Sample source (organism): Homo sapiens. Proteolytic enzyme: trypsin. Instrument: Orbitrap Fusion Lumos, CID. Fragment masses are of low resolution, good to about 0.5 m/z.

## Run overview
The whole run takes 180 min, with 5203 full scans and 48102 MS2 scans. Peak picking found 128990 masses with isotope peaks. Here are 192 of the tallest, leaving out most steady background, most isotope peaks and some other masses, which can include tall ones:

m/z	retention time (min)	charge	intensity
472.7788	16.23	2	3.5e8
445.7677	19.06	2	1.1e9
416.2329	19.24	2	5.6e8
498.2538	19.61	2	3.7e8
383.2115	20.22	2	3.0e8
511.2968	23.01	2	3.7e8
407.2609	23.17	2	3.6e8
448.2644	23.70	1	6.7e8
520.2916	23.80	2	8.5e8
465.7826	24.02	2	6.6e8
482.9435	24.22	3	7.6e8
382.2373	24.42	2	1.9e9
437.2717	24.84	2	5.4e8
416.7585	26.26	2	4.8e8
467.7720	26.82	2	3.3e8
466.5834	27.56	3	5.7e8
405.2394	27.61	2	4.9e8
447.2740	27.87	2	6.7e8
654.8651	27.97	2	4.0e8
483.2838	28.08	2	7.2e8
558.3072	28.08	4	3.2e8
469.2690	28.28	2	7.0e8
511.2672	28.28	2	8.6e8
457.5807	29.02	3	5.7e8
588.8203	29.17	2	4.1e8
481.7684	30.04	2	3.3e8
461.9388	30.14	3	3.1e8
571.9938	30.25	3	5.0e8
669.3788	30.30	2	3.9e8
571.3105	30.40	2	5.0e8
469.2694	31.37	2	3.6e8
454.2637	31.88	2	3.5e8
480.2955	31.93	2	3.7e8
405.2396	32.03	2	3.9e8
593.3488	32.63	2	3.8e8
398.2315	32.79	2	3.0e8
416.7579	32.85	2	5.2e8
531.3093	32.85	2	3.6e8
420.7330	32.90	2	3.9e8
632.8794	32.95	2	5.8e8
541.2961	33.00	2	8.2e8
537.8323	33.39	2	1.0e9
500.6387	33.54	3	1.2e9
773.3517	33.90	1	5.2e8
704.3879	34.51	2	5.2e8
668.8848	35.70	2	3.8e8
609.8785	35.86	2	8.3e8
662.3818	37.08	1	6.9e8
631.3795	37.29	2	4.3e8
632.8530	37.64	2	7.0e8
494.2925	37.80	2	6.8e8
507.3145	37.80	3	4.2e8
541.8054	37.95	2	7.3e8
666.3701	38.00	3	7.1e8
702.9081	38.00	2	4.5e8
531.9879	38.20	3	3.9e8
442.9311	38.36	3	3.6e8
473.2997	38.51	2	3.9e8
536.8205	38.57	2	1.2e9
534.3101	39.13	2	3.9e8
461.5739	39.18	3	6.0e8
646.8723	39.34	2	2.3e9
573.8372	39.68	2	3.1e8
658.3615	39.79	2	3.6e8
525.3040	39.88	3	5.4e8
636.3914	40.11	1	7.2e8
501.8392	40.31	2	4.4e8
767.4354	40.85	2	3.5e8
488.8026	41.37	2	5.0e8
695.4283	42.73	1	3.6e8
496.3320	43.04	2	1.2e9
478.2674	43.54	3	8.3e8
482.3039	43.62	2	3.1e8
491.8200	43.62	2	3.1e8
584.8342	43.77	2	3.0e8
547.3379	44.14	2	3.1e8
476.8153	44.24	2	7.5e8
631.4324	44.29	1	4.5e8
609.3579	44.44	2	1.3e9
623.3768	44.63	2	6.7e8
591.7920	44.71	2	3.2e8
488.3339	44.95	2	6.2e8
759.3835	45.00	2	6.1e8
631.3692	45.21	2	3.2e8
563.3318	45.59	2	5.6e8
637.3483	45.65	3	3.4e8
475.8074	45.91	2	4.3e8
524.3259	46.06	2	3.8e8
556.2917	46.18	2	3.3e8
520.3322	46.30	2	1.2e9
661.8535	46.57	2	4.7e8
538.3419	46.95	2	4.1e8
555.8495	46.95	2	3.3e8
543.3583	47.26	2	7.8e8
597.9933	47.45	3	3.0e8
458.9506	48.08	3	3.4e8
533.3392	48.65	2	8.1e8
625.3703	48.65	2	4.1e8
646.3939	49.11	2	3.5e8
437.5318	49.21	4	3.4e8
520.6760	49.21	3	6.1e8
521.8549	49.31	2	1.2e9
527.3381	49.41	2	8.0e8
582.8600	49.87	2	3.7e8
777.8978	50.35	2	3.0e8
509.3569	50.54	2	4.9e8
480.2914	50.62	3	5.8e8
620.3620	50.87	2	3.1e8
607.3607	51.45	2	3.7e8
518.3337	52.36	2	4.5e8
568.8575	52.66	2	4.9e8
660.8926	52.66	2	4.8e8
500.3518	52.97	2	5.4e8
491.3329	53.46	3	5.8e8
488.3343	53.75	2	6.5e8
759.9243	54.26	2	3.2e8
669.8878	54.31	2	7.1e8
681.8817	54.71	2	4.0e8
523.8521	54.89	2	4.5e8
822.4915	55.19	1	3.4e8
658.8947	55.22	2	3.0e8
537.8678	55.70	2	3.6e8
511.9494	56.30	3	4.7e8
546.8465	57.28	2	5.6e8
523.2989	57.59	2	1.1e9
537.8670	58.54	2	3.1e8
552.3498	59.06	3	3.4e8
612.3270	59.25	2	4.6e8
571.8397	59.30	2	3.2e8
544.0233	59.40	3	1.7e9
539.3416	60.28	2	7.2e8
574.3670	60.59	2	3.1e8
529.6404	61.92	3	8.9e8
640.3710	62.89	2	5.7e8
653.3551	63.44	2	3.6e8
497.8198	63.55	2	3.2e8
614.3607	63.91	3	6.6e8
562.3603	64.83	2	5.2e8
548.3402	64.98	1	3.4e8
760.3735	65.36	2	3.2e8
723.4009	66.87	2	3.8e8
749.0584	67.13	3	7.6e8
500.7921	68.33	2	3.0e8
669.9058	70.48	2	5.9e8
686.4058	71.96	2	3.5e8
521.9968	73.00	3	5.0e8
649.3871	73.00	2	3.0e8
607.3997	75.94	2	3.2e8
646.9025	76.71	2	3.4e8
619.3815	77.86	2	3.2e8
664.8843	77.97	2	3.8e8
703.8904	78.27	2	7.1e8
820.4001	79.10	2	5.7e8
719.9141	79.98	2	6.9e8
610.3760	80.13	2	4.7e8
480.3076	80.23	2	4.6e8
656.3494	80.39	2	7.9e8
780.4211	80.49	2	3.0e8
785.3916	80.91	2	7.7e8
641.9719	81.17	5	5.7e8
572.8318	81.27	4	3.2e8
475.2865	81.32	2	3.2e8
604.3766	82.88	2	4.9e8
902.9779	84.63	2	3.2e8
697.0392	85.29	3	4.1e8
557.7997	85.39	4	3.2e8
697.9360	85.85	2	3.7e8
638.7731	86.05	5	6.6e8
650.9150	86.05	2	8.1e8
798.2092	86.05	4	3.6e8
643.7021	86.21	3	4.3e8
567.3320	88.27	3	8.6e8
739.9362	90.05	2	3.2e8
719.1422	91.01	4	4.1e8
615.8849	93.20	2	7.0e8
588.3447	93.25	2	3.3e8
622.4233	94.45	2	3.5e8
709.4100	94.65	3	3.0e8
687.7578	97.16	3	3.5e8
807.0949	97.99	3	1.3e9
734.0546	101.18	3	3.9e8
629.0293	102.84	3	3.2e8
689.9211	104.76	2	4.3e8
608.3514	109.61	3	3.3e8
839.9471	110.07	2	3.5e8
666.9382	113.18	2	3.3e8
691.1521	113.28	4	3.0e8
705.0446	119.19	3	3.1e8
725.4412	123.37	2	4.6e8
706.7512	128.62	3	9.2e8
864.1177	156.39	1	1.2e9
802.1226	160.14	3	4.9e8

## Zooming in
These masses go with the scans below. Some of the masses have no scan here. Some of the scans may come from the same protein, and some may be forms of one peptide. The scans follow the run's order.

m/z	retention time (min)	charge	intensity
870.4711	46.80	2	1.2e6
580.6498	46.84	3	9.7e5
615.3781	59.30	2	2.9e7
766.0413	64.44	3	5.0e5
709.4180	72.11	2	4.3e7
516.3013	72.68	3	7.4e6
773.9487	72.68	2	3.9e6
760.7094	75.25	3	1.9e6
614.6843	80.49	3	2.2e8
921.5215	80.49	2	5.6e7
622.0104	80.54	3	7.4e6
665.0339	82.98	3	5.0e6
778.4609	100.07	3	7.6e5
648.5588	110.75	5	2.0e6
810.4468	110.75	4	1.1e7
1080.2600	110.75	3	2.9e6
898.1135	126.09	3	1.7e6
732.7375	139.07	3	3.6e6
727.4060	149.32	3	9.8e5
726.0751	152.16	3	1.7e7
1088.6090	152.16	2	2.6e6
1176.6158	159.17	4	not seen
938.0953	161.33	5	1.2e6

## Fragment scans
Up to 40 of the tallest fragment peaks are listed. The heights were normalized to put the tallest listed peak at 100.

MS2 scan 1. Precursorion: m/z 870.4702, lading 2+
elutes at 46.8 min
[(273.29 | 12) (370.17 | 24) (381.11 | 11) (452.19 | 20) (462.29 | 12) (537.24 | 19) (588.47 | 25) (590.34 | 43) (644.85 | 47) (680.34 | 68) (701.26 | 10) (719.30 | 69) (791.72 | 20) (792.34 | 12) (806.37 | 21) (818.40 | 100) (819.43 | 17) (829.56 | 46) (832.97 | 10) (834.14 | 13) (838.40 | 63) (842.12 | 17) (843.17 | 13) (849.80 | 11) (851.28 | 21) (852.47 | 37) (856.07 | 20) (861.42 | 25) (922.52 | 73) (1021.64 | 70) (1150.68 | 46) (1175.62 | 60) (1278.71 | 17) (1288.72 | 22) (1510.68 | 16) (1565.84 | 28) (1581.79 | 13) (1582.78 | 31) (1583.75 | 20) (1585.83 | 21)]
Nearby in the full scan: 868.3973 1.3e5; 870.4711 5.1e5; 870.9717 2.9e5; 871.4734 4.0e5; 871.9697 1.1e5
Proposed peptide: [TMT6plex]-C[Trioxidation]AIK[TMT6plex]VEQSAER (fairly confident, 90%)
Source protein: AP-2 complex subunit beta (AP2B1, P63010) (or a close relative)
Annotation:
[(273.29 | 12)[n/a] (370.17 | 24)[n/a] (381.11 | 11)[b1] (452.19 | 20)[b2] (462.29 | 12)[y4] (537.24 | 19)[a3] (588.47 | 25)[y8 2+] (590.34 | 43)[y5] (644.85 | 47)[y9 2+] (680.34 | 68)[y10 2+] (701.26 | 10)[y6-H2O] (719.30 | 69)[y6] (791.72 | 20)[n/a] (792.34 | 12)[n/a] (806.37 | 21)[n/a] (818.40 | 100)[y7] (819.43 | 17)[y7 M+1] (829.56 | 46)[n/a] (832.97 | 10)[n/a] (834.14 | 13)[n/a] (838.40 | 63)[n/a] (842.12 | 17)[n/a] (843.17 | 13)[n/a] (849.80 | 11)[n/a] (851.28 | 21)[n/a] (852.47 | 37)[n/a] (856.07 | 20)[n/a] (861.42 | 25)[p-H2O 2+] (922.52 | 73)[b4] (1021.64 | 70)[b5] (1150.68 | 46)[b6] (1175.62 | 60)[y8] (1278.71 | 17)[b7] (1288.72 | 22)[y9] (1510.68 | 16)[n/a] (1565.84 | 28)[b10] (1581.79 | 13)[n/a] (1582.78 | 31)[n/a] (1583.75 | 20)[n/a] (1585.83 | 21)[n/a]]

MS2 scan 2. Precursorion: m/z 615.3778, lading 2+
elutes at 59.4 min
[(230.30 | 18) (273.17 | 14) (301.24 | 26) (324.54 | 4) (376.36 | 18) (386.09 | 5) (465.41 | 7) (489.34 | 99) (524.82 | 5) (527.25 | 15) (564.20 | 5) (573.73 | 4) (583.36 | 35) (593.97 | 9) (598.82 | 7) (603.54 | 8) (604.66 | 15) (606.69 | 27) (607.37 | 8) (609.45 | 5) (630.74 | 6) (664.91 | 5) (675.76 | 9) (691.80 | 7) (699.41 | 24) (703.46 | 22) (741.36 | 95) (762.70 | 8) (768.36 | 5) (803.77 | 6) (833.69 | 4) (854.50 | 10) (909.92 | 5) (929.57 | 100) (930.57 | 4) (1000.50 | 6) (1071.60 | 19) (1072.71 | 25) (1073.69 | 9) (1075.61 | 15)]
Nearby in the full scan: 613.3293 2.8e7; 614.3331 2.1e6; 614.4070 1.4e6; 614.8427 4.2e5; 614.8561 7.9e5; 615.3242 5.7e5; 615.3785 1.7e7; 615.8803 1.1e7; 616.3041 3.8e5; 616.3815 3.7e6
Proposed peptide: [TMT6plex]-APEVDIK[TMT6plex] (leaning, 80%)
Source protein: Neuroblast differentiation-associated protein AHNAK (AHNAK, Q09666), if the peptide is right
Annotation:
[(230.30 | 18)[n/a] (273.17 | 14)[a1] (301.24 | 26)[b1] (324.54 | 4)[n/a] (376.36 | 18)[y1] (386.09 | 5)[n/a] (465.41 | 7)[y6 2+] (489.34 | 99)[y2] (524.82 | 5)[n/a] (527.25 | 15)[b3] (564.20 | 5)[n/a] (573.73 | 4)[n/a] (583.36 | 35)[n/a] (593.97 | 9)[n/a] (598.82 | 7)[n/a] (603.54 | 8)[n/a] (604.66 | 15)[n/a] (606.69 | 27)[p-H2O 2+] (607.37 | 8)[n/a] (609.45 | 5)[n/a] (630.74 | 6)[n/a] (664.91 | 5)[n/a] (675.76 | 9)[n/a] (691.80 | 7)[n/a] (699.41 | 24)[n/a] (703.46 | 22)[y4] (741.36 | 95)[b5] (762.70 | 8)[n/a] (768.36 | 5)[n/a] (803.77 | 6)[n/a] (833.69 | 4)[n/a] (854.50 | 10)[b6] (909.92 | 5)[n/a] (929.57 | 100)[y6] (930.57 | 4)[y6 M+1] (1000.50 | 6)[n/a] (1071.60 | 19)[n/a] (1072.71 | 25)[n/a] (1073.69 | 9)[n/a] (1075.61 | 15)[n/a]]

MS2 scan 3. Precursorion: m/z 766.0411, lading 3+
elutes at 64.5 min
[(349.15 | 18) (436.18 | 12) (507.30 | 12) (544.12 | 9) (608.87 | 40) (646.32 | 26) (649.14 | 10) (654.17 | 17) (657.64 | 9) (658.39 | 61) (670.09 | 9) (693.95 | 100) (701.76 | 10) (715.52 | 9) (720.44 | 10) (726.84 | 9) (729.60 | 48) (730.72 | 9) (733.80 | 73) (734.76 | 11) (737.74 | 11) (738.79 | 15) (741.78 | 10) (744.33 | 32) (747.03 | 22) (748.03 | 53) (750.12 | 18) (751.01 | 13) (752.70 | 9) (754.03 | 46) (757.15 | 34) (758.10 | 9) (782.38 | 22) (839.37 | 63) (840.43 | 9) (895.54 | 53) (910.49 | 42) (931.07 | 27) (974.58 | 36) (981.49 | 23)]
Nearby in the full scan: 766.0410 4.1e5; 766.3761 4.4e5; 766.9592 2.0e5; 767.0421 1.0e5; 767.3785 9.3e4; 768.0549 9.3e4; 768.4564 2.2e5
Proposed peptide: [TMT6plex]-AMTLSPQEEVAAGQM[Oxidation]ASSSR (confident, 99%)
Source protein: Transforming acidic coiled-coil-containing protein 3 (TACC3, Q9Y6A5)
Annotation:
[(349.15 | 18)[y3] (436.18 | 12)[y4] (507.30 | 12)[y5] (544.12 | 9)[n/a] (608.87 | 40)[n/a] (646.32 | 26)[b4] (649.14 | 10)[n/a] (654.17 | 17)[y6] (657.64 | 9)[n/a] (658.39 | 61)[b10 2+] (670.09 | 9)[y13 2+] (693.95 | 100)[b11 2+] (701.76 | 10)[n/a] (715.52 | 9)[n/a] (720.44 | 10)[b12-H2O 2+] (726.84 | 9)[n/a] (729.60 | 48)[b12 2+] (730.72 | 9)[n/a] (733.80 | 73)[y14 2+] (734.76 | 11)[n/a] (737.74 | 11)[n/a] (738.79 | 15)[n/a] (741.78 | 10)[n/a] (744.33 | 32)[n/a] (747.03 | 22)[n/a] (748.03 | 53)[n/a] (750.12 | 18)[n/a] (751.01 | 13)[n/a] (752.70 | 9)[n/a] (754.03 | 46)[n/a] (757.15 | 34)[n/a] (758.10 | 9)[n/a] (782.38 | 22)[y7 or y15 2+] (839.37 | 63)[y8] (840.43 | 9)[y8 M+1] (895.54 | 53)[b15 2+] (910.49 | 42)[y9] (931.07 | 27)[b16 2+] (974.58 | 36)[b17 2+] (981.49 | 23)[y10]]

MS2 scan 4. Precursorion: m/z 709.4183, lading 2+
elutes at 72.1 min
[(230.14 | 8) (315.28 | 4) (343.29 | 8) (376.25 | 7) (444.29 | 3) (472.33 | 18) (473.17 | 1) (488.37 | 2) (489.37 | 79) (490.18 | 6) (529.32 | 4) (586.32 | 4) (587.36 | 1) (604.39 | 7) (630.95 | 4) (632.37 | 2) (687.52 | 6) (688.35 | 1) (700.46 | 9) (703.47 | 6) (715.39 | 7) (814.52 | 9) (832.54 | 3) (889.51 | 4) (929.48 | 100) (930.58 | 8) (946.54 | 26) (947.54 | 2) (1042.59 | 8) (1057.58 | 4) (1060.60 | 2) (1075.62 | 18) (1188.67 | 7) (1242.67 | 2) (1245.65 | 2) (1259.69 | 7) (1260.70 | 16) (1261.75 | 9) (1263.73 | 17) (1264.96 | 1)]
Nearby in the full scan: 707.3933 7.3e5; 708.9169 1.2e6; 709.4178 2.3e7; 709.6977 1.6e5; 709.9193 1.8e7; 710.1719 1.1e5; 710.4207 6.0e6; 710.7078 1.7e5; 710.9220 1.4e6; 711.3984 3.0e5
Proposed peptide: [TMT6plex]-LEGGEVDLK[TMT6plex] (confident, 99%)
Source protein: Neuroblast differentiation-associated protein AHNAK (AHNAK, Q09666)
Annotation:
[(230.14 | 8)[n/a] (315.28 | 4)[a1] (343.29 | 8)[b1] (376.25 | 7)[y1] (444.29 | 3)[a2] (472.33 | 18)[b2] (473.17 | 1)[b2 M+1] (488.37 | 2)[n/a] (489.37 | 79)[y2] (490.18 | 6)[y2 M+1] (529.32 | 4)[b3] (586.32 | 4)[b4] (587.36 | 1)[n/a] (604.39 | 7)[y3] (630.95 | 4)[n/a] (632.37 | 2)[n/a] (687.52 | 6)[n/a] (688.35 | 1)[n/a] (700.46 | 9)[p-H2O 2+] (703.47 | 6)[y4] (715.39 | 7)[b5] (814.52 | 9)[b6 or y5-H2O] (832.54 | 3)[y5] (889.51 | 4)[y6] (929.48 | 100)[b7] (930.58 | 8)[b7 M+1] (946.54 | 26)[y7] (947.54 | 2)[y7 M+1] (1042.59 | 8)[b8] (1057.58 | 4)[y8-H2O] (1060.60 | 2)[n/a] (1075.62 | 18)[y8] (1188.67 | 7)[n/a] (1242.67 | 2)[n/a] (1245.65 | 2)[n/a] (1259.69 | 7)[n/a] (1260.70 | 16)[n/a] (1261.75 | 9)[n/a] (1263.73 | 17)[n/a] (1264.96 | 1)[n/a]]

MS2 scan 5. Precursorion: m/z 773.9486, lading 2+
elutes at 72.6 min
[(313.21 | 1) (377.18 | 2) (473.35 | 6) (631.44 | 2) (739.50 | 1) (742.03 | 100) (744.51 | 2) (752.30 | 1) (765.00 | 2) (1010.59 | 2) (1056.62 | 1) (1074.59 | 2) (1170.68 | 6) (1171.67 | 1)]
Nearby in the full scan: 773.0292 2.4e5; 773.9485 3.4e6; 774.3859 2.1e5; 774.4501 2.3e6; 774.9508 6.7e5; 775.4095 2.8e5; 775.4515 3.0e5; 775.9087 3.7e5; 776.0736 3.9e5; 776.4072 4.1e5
Proposed peptide: [TMT6plex]-M[Oxidation]PSLEISAPK[TMT6plex] (fairly confident, 90%)
Source protein: Neuroblast differentiation-associated protein AHNAK (AHNAK, Q09666)
Annotation:
[(313.21 | 1)[n/a] (377.18 | 2)[b1] (473.35 | 6)[y2] (631.44 | 2)[y4] (739.50 | 1)[n/a] (742.03 | 100)[n/a] (744.51 | 2)[y5] (752.30 | 1)[n/a] (765.00 | 2)[p-H2O 2+] (1010.59 | 2)[n/a] (1056.62 | 1)[n/a] (1074.59 | 2)[b8] (1170.68 | 6)[y9] (1171.67 | 1)[b9]]

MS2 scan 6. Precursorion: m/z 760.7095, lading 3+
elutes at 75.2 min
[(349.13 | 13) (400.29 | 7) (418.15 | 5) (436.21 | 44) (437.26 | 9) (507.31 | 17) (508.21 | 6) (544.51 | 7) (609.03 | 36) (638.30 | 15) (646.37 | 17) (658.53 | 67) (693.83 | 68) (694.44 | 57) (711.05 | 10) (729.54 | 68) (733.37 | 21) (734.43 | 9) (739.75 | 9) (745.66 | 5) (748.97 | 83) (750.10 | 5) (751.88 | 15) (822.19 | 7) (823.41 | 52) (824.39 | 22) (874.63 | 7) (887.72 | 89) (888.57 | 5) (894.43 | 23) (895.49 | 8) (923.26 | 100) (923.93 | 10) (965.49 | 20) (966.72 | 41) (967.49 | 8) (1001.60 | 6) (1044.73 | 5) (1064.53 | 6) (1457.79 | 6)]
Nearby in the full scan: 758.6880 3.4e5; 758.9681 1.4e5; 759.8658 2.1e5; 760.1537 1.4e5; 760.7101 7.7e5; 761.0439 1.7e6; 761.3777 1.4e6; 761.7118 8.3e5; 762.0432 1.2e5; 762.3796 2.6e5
Relative to scan 3, the neutral mass is about 15.99 Da lighter. The peaks in common include that scan's b4, b10 2+, b11 2+, b12 2+, y3, y4 and y5. Moved by the same mass, divided by the ion's charge: scan 3's b15 2+ to 887.72, b16 2+ to 923.26, b17 2+ to 966.72, y6 to 638.30, y8 to 823.41.
Proposed peptide: [TMT6plex]-AMTLSPQEEVAAGQMASSSR (confident, 99%)
Source protein: Transforming acidic coiled-coil-containing protein 3 (TACC3, Q9Y6A5)
Annotation:
[(349.13 | 13)[y3] (400.29 | 7)[n/a] (418.15 | 5)[y4-H2O] (436.21 | 44)[y4] (437.26 | 9)[y4 M+1] (507.31 | 17)[y5] (508.21 | 6)[y5 M+1] (544.51 | 7)[b8 2+] (609.03 | 36)[b9 2+] (638.30 | 15)[y6] (646.37 | 17)[b4] (658.53 | 67)[b10 2+] (693.83 | 68)[b11 2+] (694.44 | 57)[n/a] (711.05 | 10)[n/a] (729.54 | 68)[b12 2+] (733.37 | 21)[b5] (734.43 | 9)[b5 M+1] (739.75 | 9)[n/a] (745.66 | 5)[n/a] (748.97 | 83)[b13-H2O 2+] (750.10 | 5)[n/a] (751.88 | 15)[n/a] (822.19 | 7)[b14 2+] (823.41 | 52)[y8] (824.39 | 22)[y8 M+1] (874.63 | 7)[y17 2+] (887.72 | 89)[b15 2+] (888.57 | 5)[n/a] (894.43 | 23)[y9] (895.49 | 8)[y9 M+1] (923.26 | 100)[b16 2+] (923.93 | 10)[n/a] (965.49 | 20)[y10] (966.72 | 41)[b17 2+] (967.49 | 8)[n/a] (1001.60 | 6)[n/a] (1044.73 | 5)[b19-H2O 2+] (1064.53 | 6)[y11] (1457.79 | 6)[b12]]

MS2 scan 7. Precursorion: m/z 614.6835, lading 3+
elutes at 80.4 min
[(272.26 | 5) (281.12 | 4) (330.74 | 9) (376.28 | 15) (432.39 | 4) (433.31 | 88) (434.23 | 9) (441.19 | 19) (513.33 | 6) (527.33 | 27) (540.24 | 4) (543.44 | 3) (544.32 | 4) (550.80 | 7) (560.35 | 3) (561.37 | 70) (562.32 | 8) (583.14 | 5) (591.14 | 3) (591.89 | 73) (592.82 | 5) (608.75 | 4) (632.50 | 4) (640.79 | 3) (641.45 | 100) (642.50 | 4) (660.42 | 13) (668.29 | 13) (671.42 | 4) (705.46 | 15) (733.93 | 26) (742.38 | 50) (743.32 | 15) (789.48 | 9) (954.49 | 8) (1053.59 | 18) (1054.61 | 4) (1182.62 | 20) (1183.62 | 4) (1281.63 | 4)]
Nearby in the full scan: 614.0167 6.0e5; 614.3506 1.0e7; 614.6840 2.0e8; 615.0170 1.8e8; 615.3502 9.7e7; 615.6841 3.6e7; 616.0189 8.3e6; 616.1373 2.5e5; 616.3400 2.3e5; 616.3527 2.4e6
Proposed peptide: [TMT6plex]-VDINAPDVEVQGK[TMT6plex] (confident, 99%)
Source protein: Neuroblast differentiation-associated protein AHNAK (AHNAK, Q09666)
Annotation:
[(272.26 | 5)[n/a] (281.12 | 4)[y3 2+] (330.74 | 9)[y4 2+] (376.28 | 15)[y1] (432.39 | 4)[n/a] (433.31 | 88)[y2] (434.23 | 9)[y2 M+1] (441.19 | 19)[n/a] (513.33 | 6)[n/a] (527.33 | 27)[b8 2+] (540.24 | 4)[n/a] (543.44 | 3)[y3-H2O] (544.32 | 4)[y3-NH3] (550.80 | 7)[y8 2+] (560.35 | 3)[n/a] (561.37 | 70)[y3] (562.32 | 8)[y3 M+1] (583.14 | 5)[n/a] (591.14 | 3)[n/a] (591.89 | 73)[b9 2+] (592.82 | 5)[n/a] (608.75 | 4)[p-H2O 3+] (632.50 | 4)[b10-H2O 2+] (640.79 | 3)[n/a] (641.45 | 100)[b10 2+] (642.50 | 4)[n/a] (660.42 | 13)[y4] (668.29 | 13)[n/a] (671.42 | 4)[b4] (705.46 | 15)[b11 2+] (733.93 | 26)[b12 2+] (742.38 | 50)[b5] (743.32 | 15)[b5 M+1] (789.48 | 9)[y5] (954.49 | 8)[b7] (1053.59 | 18)[b8] (1054.61 | 4)[b8 M+1] (1182.62 | 20)[b9] (1183.62 | 4)[b9 M+1] (1281.63 | 4)[b10]]

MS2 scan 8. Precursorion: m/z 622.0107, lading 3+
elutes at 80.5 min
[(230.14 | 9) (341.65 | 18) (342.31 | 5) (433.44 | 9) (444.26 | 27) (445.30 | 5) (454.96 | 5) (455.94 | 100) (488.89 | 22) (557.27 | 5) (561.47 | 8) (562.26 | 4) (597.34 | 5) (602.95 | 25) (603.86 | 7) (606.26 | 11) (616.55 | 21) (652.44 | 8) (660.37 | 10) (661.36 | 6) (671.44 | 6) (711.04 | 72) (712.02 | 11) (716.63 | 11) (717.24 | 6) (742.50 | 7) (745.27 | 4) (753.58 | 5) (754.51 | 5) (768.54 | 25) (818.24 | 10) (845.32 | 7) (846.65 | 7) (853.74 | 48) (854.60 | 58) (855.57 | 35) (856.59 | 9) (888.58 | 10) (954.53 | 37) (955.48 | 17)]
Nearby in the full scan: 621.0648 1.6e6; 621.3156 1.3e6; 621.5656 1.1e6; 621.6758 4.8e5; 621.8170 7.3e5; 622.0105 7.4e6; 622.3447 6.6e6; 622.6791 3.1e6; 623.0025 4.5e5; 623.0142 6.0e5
Against scan 7, this peptide measures about 21.98 Da heavier. Shared peaks include that scan's b4, b5, b7, y2, y3 and y4. Moved by the same mass, divided by the ion's charge: scan 7's b9 2+ to 602.95, b10 2+ to 652.44, b11 2+ to 716.63.
Proposed peptide: [TMT6plex]-VDINAPDVEVQGK[TMT6plex] with a sodium ion in place of a proton (+21.982 Da) (unlocalised) (fairly confident, 90%)
Source protein: Neuroblast differentiation-associated protein AHNAK (AHNAK, Q09666)
Annotation:
[(230.14 | 9)[n/a] (341.65 | 18)[n/a] (342.31 | 5)[n/a] (433.44 | 9)[y2] (444.26 | 27)[b2] (445.30 | 5)[b2 M+1] (454.96 | 5)[n/a] (455.94 | 100)[y6 2+] (488.89 | 22)[n/a] (557.27 | 5)[b3] (561.47 | 8)[y3] (562.26 | 4)[n/a] (597.34 | 5)[y9 2+] (602.95 | 25)[b9 2+] (603.86 | 7)[n/a] (606.26 | 11)[n/a] (616.55 | 21)[n/a] (652.44 | 8)[b10 2+] (660.37 | 10)[y4] (661.36 | 6)[n/a] (671.44 | 6)[b4] (711.04 | 72)[y11 2+] (712.02 | 11)[n/a] (716.63 | 11)[b11 2+] (717.24 | 6)[n/a] (742.50 | 7)[b5] (745.27 | 4)[n/a] (753.58 | 5)[n/a] (754.51 | 5)[n/a] (768.54 | 25)[y12 2+] (818.24 | 10)[n/a] (845.32 | 7)[n/a] (846.65 | 7)[n/a] (853.74 | 48)[n/a] (854.60 | 58)[n/a] (855.57 | 35)[n/a] (856.59 | 9)[n/a] (888.58 | 10)[n/a] (954.53 | 37)[b7] (955.48 | 17)[b7 M+1]]

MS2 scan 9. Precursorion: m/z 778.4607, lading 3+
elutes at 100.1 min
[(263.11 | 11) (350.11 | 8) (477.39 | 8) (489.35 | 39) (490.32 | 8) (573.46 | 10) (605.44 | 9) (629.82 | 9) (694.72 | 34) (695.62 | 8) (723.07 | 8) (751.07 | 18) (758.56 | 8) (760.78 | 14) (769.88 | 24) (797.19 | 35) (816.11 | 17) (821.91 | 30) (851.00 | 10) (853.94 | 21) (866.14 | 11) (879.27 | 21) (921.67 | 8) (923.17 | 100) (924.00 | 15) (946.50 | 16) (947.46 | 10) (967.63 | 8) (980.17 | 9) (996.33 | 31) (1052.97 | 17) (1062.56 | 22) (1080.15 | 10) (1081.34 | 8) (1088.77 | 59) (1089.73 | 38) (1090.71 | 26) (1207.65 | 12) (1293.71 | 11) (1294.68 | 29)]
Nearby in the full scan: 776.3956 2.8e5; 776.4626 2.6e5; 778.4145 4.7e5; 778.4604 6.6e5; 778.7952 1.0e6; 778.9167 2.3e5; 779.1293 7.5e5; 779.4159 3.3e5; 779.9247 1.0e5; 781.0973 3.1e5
Proposed peptide: [TMT6plex]-IGFSGPK[TMT6plex]LEGGEVDLK[TMT6plex] (confident, 99%)
Source protein: Neuroblast differentiation-associated protein AHNAK (AHNAK, Q09666)
Annotation:
[(263.11 | 11)[n/a] (350.11 | 8)[n/a] (477.39 | 8)[n/a] (489.35 | 39)[y2] (490.32 | 8)[y2 M+1] (573.46 | 10)[b7 2+] (605.44 | 9)[n/a] (629.82 | 9)[b8 2+] (694.72 | 34)[b9 2+] (695.62 | 8)[n/a] (723.07 | 8)[b10 2+] (751.07 | 18)[n/a] (758.56 | 8)[n/a] (760.78 | 14)[n/a] (769.88 | 24)[n/a] (797.19 | 35)[n/a] (816.11 | 17)[b12 2+] (821.91 | 30)[y11 2+] (851.00 | 10)[y12 2+] (853.94 | 21)[n/a] (866.14 | 11)[n/a] (879.27 | 21)[n/a] (921.67 | 8)[n/a] (923.17 | 100)[b14 2+] (924.00 | 15)[n/a] (946.50 | 16)[y7] (947.46 | 10)[y7 M+1] (967.63 | 8)[y14 2+] (980.17 | 9)[n/a] (996.33 | 31)[y15 2+] (1052.97 | 17)[n/a] (1062.56 | 22)[n/a] (1080.15 | 10)[n/a] (1081.34 | 8)[n/a] (1088.77 | 59)[n/a] (1089.73 | 38)[n/a] (1090.71 | 26)[n/a] (1207.65 | 12)[n/a] (1293.71 | 11)[n/a] (1294.68 | 29)[n/a]]

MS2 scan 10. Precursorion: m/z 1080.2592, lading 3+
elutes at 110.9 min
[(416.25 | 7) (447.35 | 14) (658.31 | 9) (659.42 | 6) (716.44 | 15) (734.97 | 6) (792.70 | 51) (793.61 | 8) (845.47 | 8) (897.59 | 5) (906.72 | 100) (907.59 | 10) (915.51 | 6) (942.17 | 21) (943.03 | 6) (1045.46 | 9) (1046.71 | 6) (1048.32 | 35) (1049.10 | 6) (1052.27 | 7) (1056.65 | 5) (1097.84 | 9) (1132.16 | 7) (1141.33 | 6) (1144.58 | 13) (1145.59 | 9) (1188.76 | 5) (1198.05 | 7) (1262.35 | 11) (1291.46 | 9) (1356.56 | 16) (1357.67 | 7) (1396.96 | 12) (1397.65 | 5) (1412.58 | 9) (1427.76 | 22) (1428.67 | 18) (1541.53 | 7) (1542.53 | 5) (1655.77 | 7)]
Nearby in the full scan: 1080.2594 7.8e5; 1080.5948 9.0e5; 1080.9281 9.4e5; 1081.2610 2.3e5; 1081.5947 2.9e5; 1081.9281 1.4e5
Proposed peptide: [TMT6plex]-ADIEISGPK[TMT6plex]VDIDAPDVSIEGPDAK[TMT6plex] (confident, 99%)
Source protein: Neuroblast differentiation-associated protein AHNAK (AHNAK, Q09666)
Annotation:
[(416.25 | 7)[b2] (447.35 | 14)[y2] (658.31 | 9)[b4] (659.42 | 6)[n/a] (716.44 | 15)[y5] (734.97 | 6)[b10 2+] (792.70 | 51)[b11 2+] (793.61 | 8)[n/a] (845.47 | 8)[y6] (897.59 | 5)[n/a] (906.72 | 100)[b13 2+] (907.59 | 10)[n/a] (915.51 | 6)[b7] (942.17 | 21)[b14 2+ or y23 3+] (943.03 | 6)[n/a] (1045.46 | 9)[y8] (1046.71 | 6)[n/a] (1048.32 | 35)[b16 2+] (1049.10 | 6)[n/a] (1052.27 | 7)[n/a] (1056.65 | 5)[n/a] (1097.84 | 9)[b17 2+] (1132.16 | 7)[b18-H2O 2+] (1141.33 | 6)[b18 2+] (1144.58 | 13)[y9] (1145.59 | 9)[y9 M+1] (1188.76 | 5)[b19-H2O 2+] (1198.05 | 7)[n/a] (1262.35 | 11)[b20 2+] (1291.46 | 9)[y21 2+] (1356.56 | 16)[y11] (1357.67 | 7)[y11 M+1] (1396.96 | 12)[b23 2+] (1397.65 | 5)[n/a] (1412.58 | 9)[y23 2+] (1427.76 | 22)[y12] (1428.67 | 18)[y12 M+1] (1541.53 | 7)[n/a] (1542.53 | 5)[n/a] (1655.77 | 7)[y14]]

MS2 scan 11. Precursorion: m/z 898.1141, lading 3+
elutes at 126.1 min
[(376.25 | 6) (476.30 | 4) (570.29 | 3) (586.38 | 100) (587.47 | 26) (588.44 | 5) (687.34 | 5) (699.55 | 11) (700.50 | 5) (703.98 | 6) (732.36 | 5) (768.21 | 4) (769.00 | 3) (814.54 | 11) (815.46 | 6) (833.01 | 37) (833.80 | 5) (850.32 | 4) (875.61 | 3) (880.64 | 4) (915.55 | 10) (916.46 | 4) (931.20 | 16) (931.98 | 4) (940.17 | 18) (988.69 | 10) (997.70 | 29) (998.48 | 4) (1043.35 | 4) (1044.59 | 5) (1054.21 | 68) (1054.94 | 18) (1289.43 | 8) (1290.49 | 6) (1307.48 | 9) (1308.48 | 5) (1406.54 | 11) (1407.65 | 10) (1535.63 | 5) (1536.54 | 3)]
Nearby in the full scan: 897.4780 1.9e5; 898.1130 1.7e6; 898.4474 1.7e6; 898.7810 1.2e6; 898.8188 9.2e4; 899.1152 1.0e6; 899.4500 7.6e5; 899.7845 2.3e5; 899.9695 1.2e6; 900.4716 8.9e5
Proposed peptide: [TMT6plex]-M[Oxidation]VQQC[Trioxidation]C[Carbamidomethyl]TYVEEITDLPIK[TMT6plex] (fairly confident, 90%)
Source protein: 26S proteasome non-ATPase regulatory subunit 12 (PSMD12, O00232)
Annotation:
[(376.25 | 6)[y1] (476.30 | 4)[b2] (570.29 | 3)[n/a] (586.38 | 100)[y3] (587.47 | 26)[y3 M+1] (588.44 | 5)[n/a] (687.34 | 5)[n/a] (699.55 | 11)[y4] (700.50 | 5)[y4 M+1] (703.98 | 6)[b9 2+] (732.36 | 5)[b4] (768.21 | 4)[b10 2+] (769.00 | 3)[n/a] (814.54 | 11)[y5] (815.46 | 6)[y5 M+1] (833.01 | 37)[b11 2+] (833.80 | 5)[n/a] (850.32 | 4)[n/a] (875.61 | 3)[n/a] (880.64 | 4)[n/a] (915.55 | 10)[y6] (916.46 | 4)[y6 M+1] (931.20 | 16)[b13-H2O 2+] (931.98 | 4)[n/a] (940.17 | 18)[b13 2+] (988.69 | 10)[b14-H2O 2+] (997.70 | 29)[b14 2+] (998.48 | 4)[n/a] (1043.35 | 4)[b6] (1044.59 | 5)[n/a] (1054.21 | 68)[b15 2+] (1054.94 | 18)[n/a] (1289.43 | 8)[b8-H2O] (1290.49 | 6)[n/a] (1307.48 | 9)[b8] (1308.48 | 5)[b8 M+1] (1406.54 | 11)[b9] (1407.65 | 10)[b9 M+1] (1535.63 | 5)[b10] (1536.54 | 3)[b10 M+1]]

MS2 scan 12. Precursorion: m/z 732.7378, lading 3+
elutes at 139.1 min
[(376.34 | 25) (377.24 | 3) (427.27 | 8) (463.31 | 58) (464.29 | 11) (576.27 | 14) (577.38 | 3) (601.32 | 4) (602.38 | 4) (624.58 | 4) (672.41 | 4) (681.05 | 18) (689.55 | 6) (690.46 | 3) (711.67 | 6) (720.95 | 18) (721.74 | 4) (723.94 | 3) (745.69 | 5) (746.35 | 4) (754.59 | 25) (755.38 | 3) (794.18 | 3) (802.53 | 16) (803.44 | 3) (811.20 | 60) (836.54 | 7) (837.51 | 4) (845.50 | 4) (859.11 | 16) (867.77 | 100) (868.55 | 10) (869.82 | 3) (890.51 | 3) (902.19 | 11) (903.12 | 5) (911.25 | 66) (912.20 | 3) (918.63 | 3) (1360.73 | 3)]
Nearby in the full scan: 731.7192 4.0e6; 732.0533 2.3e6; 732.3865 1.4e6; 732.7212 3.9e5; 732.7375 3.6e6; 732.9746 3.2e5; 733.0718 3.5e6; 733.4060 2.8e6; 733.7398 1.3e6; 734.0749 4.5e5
Proposed peptide: [TMT6plex]-EW[Trp->Kynurenin]DLLNENIM[Oxidation]LLSK[TMT6plex] (doubtful, 35%)
Source protein: 26S proteasome non-ATPase regulatory subunit 12 (PSMD12, O00232), if the peptide is right
Annotation:
[(376.34 | 25)[y1] (377.24 | 3)[y1 M+1] (427.27 | 8)[n/a] (463.31 | 58)[y2] (464.29 | 11)[y2 M+1] (576.27 | 14)[y3] (577.38 | 3)[y3 M+1] (601.32 | 4)[n/a] (602.38 | 4)[n/a] (624.58 | 4)[b8 2+] (672.41 | 4)[n/a] (681.05 | 18)[b9 2+] (689.55 | 6)[y4] (690.46 | 3)[y4 M+1] (711.67 | 6)[n/a] (720.95 | 18)[n/a] (721.74 | 4)[n/a] (723.94 | 3)[n/a] (745.69 | 5)[n/a] (746.35 | 4)[n/a] (754.59 | 25)[b10 2+] (755.38 | 3)[n/a] (794.18 | 3)[n/a] (802.53 | 16)[n/a] (803.44 | 3)[n/a] (811.20 | 60)[b11 2+] (836.54 | 7)[y5] (837.51 | 4)[y5 M+1] (845.50 | 4)[n/a] (859.11 | 16)[n/a] (867.77 | 100)[b12 2+] (868.55 | 10)[n/a] (869.82 | 3)[n/a] (890.51 | 3)[b5] (902.19 | 11)[b13-H2O 2+] (903.12 | 5)[n/a] (911.25 | 66)[b13 2+] (912.20 | 3)[n/a] (918.63 | 3)[n/a] (1360.73 | 3)[b9]]

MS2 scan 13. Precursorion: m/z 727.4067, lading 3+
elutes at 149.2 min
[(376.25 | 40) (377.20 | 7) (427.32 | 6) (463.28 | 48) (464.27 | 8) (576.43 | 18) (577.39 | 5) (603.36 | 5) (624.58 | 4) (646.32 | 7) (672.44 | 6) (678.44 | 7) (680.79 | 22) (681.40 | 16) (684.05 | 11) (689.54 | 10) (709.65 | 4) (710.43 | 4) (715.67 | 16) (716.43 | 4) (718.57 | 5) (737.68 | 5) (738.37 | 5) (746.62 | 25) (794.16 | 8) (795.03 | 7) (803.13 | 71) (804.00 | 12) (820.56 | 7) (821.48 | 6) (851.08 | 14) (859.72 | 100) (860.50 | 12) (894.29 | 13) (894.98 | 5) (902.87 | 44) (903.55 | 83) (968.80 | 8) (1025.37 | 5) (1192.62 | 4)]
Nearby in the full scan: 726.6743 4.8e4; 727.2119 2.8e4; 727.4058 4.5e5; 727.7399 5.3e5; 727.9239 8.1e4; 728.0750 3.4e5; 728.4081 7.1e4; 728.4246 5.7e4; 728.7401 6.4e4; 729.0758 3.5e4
Proposed peptide: [TMT6plex]-EW[Trp->Kynurenin]DLLNENIMLLSK[TMT6plex] (doubtful, 35%)
Source protein: 26S proteasome non-ATPase regulatory subunit 12 (PSMD12, O00232), if the peptide is right
Annotation:
[(376.25 | 40)[y1] (377.20 | 7)[y1 M+1] (427.32 | 6)[n/a] (463.28 | 48)[y2] (464.27 | 8)[y2 M+1] (576.43 | 18)[y3] (577.39 | 5)[y3 M+1] (603.36 | 5)[n/a] (624.58 | 4)[b8 2+] (646.32 | 7)[b3-H2O] (672.44 | 6)[n/a] (678.44 | 7)[n/a] (680.79 | 22)[b9 2+] (681.40 | 16)[n/a] (684.05 | 11)[n/a] (689.54 | 10)[y4] (709.65 | 4)[n/a] (710.43 | 4)[n/a] (715.67 | 16)[n/a] (716.43 | 4)[n/a] (718.57 | 5)[n/a] (737.68 | 5)[n/a] (738.37 | 5)[n/a] (746.62 | 25)[b10 2+] (794.16 | 8)[b11-H2O 2+] (795.03 | 7)[n/a] (803.13 | 71)[b11 2+] (804.00 | 12)[n/a] (820.56 | 7)[y5] (821.48 | 6)[n/a] (851.08 | 14)[n/a] (859.72 | 100)[b12 2+] (860.50 | 12)[n/a] (894.29 | 13)[b13-H2O 2+] (894.98 | 5)[n/a] (902.87 | 44)[b13 2+] (903.55 | 83)[n/a] (968.80 | 8)[n/a] (1025.37 | 5)[n/a] (1192.62 | 4)[n/a]]

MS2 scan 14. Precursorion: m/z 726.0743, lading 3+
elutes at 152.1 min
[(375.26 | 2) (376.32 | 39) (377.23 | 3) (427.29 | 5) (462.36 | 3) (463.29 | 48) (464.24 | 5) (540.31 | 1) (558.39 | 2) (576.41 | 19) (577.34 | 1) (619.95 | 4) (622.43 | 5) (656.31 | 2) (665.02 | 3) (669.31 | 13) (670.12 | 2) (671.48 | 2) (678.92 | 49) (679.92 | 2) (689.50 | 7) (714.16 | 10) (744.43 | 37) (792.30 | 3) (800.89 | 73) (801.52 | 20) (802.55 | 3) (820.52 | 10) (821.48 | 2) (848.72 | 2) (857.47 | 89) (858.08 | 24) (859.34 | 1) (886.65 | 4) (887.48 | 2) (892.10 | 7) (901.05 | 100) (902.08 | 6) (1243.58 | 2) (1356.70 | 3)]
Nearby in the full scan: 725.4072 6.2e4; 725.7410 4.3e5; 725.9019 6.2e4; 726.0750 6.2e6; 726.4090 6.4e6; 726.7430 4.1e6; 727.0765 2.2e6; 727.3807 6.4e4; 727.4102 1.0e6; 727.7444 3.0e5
Proposed peptide: [TMT6plex]-EWDLLNENIMLLSK[TMT6plex] (confident, 99%)
Source protein: 26S proteasome non-ATPase regulatory subunit 12 (PSMD12, O00232)
Annotation:
[(375.26 | 2)[n/a] (376.32 | 39)[y1] (377.23 | 3)[y1 M+1] (427.29 | 5)[n/a] (462.36 | 3)[n/a] (463.29 | 48)[y2] (464.24 | 5)[y2 M+1] (540.31 | 1)[n/a] (558.39 | 2)[y3-H2O] (576.41 | 19)[y3] (577.34 | 1)[y3 M+1] (619.95 | 4)[n/a] (622.43 | 5)[b8 2+] (656.31 | 2)[n/a] (665.02 | 3)[n/a] (669.31 | 13)[n/a] (670.12 | 2)[n/a] (671.48 | 2)[n/a] (678.92 | 49)[b9 2+] (679.92 | 2)[n/a] (689.50 | 7)[y4] (714.16 | 10)[n/a] (744.43 | 37)[b10 2+] (792.30 | 3)[n/a] (800.89 | 73)[b11 2+] (801.52 | 20)[n/a] (802.55 | 3)[n/a] (820.52 | 10)[y5] (821.48 | 2)[y5 M+1] (848.72 | 2)[n/a] (857.47 | 89)[b12 2+] (858.08 | 24)[n/a] (859.34 | 1)[n/a] (886.65 | 4)[b5] (887.48 | 2)[b5 M+1] (892.10 | 7)[b13-H2O 2+] (901.05 | 100)[b13 2+] (902.08 | 6)[n/a] (1243.58 | 2)[b8] (1356.70 | 3)[b9]]

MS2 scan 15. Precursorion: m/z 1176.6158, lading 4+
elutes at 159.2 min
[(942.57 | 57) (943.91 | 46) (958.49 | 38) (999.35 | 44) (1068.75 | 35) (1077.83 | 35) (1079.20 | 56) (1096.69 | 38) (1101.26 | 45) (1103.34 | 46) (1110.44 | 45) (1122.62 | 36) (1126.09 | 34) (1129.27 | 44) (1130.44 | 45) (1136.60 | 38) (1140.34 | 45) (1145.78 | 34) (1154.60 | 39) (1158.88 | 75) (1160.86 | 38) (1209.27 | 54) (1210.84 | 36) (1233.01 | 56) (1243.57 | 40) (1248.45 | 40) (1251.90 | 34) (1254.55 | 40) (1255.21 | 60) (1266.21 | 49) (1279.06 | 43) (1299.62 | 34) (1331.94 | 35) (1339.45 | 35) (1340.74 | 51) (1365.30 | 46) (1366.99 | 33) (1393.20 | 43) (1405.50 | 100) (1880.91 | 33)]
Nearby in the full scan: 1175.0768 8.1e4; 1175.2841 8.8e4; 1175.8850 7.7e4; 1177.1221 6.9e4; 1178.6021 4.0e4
Proposed peptide: [TMT6plex]-DLIADSNPM[Oxidation]VVANAVAALSEISESHPNSNLLDLNPQNINK[TMT6plex] via the M+1 peak (tentative, 50%)
Source protein: AP-2 complex subunit beta (AP2B1, P63010), if the peptide is right
Annotation:
[(942.57 | 57)[y6] (943.91 | 46)[n/a] (958.49 | 38)[b7] (999.35 | 44)[n/a] (1068.75 | 35)[n/a] (1077.83 | 35)[n/a] (1079.20 | 56)[n/a] (1096.69 | 38)[n/a] (1101.26 | 45)[n/a] (1103.34 | 46)[n/a] (1110.44 | 45)[n/a] (1122.62 | 36)[n/a] (1126.09 | 34)[n/a] (1129.27 | 44)[n/a] (1130.44 | 45)[n/a] (1136.60 | 38)[n/a] (1140.34 | 45)[n/a] (1145.78 | 34)[n/a] (1154.60 | 39)[n/a] (1158.88 | 75)[n/a] (1160.86 | 38)[n/a] (1209.27 | 54)[n/a] (1210.84 | 36)[n/a] (1233.01 | 56)[n/a] (1243.57 | 40)[n/a] (1248.45 | 40)[n/a] (1251.90 | 34)[n/a] (1254.55 | 40)[n/a] (1255.21 | 60)[n/a] (1266.21 | 49)[n/a] (1279.06 | 43)[b23 2+] (1299.62 | 34)[n/a] (1331.94 | 35)[n/a] (1339.45 | 35)[n/a] (1340.74 | 51)[n/a] (1365.30 | 46)[n/a] (1366.99 | 33)[n/a] (1393.20 | 43)[n/a] (1405.50 | 100)[n/a] (1880.91 | 33)[b34 2+]]

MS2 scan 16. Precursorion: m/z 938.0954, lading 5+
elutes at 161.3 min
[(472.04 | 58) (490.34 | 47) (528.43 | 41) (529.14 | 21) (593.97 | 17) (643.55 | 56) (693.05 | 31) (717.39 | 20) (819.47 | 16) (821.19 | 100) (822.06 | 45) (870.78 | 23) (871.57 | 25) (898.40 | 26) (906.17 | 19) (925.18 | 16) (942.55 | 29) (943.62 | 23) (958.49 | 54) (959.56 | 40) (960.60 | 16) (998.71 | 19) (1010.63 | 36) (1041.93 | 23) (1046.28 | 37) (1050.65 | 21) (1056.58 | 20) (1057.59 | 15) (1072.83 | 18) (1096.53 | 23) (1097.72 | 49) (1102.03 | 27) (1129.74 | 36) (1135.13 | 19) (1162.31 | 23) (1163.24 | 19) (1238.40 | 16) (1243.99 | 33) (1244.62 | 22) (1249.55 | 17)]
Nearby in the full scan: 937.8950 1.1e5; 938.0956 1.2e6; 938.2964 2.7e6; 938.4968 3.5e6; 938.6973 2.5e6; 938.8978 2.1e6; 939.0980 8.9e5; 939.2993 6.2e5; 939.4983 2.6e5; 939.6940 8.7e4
Proposed peptide: [TMT6plex]-DLIADSNPMVVANAVAALSEISESHPNSNLLDLNPQNINK[TMT6plex] (tentative, 60%)
Source protein: AP-2 complex subunit beta (AP2B1, P63010), if the peptide is right
Annotation:
[(472.04 | 58)[y6 2+] (490.34 | 47)[y2] (528.43 | 41)[n/a] (529.14 | 21)[y7 2+] (593.97 | 17)[b9 2+] (643.55 | 56)[n/a] (693.05 | 31)[b11 2+] (717.39 | 20)[y4] (819.47 | 16)[n/a] (821.19 | 100)[n/a] (822.06 | 45)[n/a] (870.78 | 23)[n/a] (871.57 | 25)[n/a] (898.40 | 26)[y22 3+] (906.17 | 19)[b16 2+] (925.18 | 16)[n/a] (942.55 | 29)[y6] (943.62 | 23)[n/a] (958.49 | 54)[b7] (959.56 | 40)[b7 M+1] (960.60 | 16)[n/a] (998.71 | 19)[n/a] (1010.63 | 36)[n/a] (1041.93 | 23)[n/a] (1046.28 | 37)[n/a] (1050.65 | 21)[n/a] (1056.58 | 20)[y7] (1057.59 | 15)[y7 M+1] (1072.83 | 18)[n/a] (1096.53 | 23)[n/a] (1097.72 | 49)[n/a] (1102.03 | 27)[n/a] (1129.74 | 36)[n/a] (1135.13 | 19)[n/a] (1162.31 | 23)[n/a] (1163.24 | 19)[n/a] (1238.40 | 16)[n/a] (1243.99 | 33)[y33 3+] (1244.62 | 22)[n/a] (1249.55 | 17)[n/a]]

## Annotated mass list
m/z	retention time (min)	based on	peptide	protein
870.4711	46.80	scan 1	[TMT6plex]-C[Trioxidation]AIK[TMT6plex]VEQSAER	AP2B1 (or a close relative)
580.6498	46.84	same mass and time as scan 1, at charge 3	[TMT6plex]-C[Trioxidation]AIK[TMT6plex]VEQSAER	AP2B1 (or a close relative)
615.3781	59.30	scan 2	[TMT6plex]-APEVDIK[TMT6plex] (uncertain)	AHNAK, if the peptide is right
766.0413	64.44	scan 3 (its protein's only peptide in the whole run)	[TMT6plex]-AMTLSPQEEVAAGQM[Oxidation]ASSSR	TACC3 (rests on one peptide)
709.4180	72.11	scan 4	[TMT6plex]-LEGGEVDLK[TMT6plex]	AHNAK
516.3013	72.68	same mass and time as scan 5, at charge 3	[TMT6plex]-M[Oxidation]PSLEISAPK[TMT6plex]	AHNAK
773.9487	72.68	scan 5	[TMT6plex]-M[Oxidation]PSLEISAPK[TMT6plex]	AHNAK
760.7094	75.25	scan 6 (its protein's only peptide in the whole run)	[TMT6plex]-AMTLSPQEEVAAGQMASSSR	TACC3 (rests on one peptide)
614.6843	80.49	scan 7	[TMT6plex]-VDINAPDVEVQGK[TMT6plex]	AHNAK
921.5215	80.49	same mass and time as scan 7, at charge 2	[TMT6plex]-VDINAPDVEVQGK[TMT6plex]	AHNAK
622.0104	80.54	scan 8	[TMT6plex]-VDINAPDVEVQGK[TMT6plex] with a sodium ion in place of a proton (+21.982 Da) (unlocalised)	AHNAK
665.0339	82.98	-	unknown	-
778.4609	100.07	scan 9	[TMT6plex]-IGFSGPK[TMT6plex]LEGGEVDLK[TMT6plex]	AHNAK
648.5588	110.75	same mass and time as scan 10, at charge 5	[TMT6plex]-ADIEISGPK[TMT6plex]VDIDAPDVSIEGPDAK[TMT6plex]	AHNAK
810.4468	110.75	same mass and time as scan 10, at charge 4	[TMT6plex]-ADIEISGPK[TMT6plex]VDIDAPDVSIEGPDAK[TMT6plex]	AHNAK
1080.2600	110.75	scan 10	[TMT6plex]-ADIEISGPK[TMT6plex]VDIDAPDVSIEGPDAK[TMT6plex]	AHNAK
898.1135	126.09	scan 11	[TMT6plex]-M[Oxidation]VQQC[Trioxidation]C[Carbamidomethyl]TYVEEITDLPIK[TMT6plex]	PSMD12
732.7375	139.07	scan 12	[TMT6plex]-EW[Trp->Kynurenin]DLLNENIM[Oxidation]LLSK[TMT6plex] (only a guess)	PSMD12, if the peptide is right
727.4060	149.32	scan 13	[TMT6plex]-EW[Trp->Kynurenin]DLLNENIMLLSK[TMT6plex] (only a guess)	PSMD12, if the peptide is right
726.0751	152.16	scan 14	[TMT6plex]-EWDLLNENIMLLSK[TMT6plex]	PSMD12
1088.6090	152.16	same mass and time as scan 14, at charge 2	[TMT6plex]-EWDLLNENIMLLSK[TMT6plex]	PSMD12
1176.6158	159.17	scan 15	[TMT6plex]-DLIADSNPM[Oxidation]VVANAVAALSEISESHPNSNLLDLNPQNINK[TMT6plex] via the M+1 peak (uncertain)	AP2B1, if the peptide is right
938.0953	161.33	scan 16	[TMT6plex]-DLIADSNPMVVANAVAALSEISESHPNSNLLDLNPQNINK[TMT6plex] (uncertain)	AP2B1, if the peptide is right

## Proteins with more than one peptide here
- Scans 4, 5, 7, 8, 9 and 10: 5 peptides of Neuroblast differentiation-associated protein AHNAK (AHNAK, Q09666). These scans cover residues 3385-3397, 4343-4367, 4906-4915 and 4930-4945 of its 5890 residues. Scan 2 may belong here too.
- Scans 11 and 14: 2 peptides of 26S proteasome non-ATPase regulatory subunit 12 (PSMD12, O00232). These scans cover residues 79-92 and 104-121 of its 456 residues. Scans 12 and 13 may belong here too.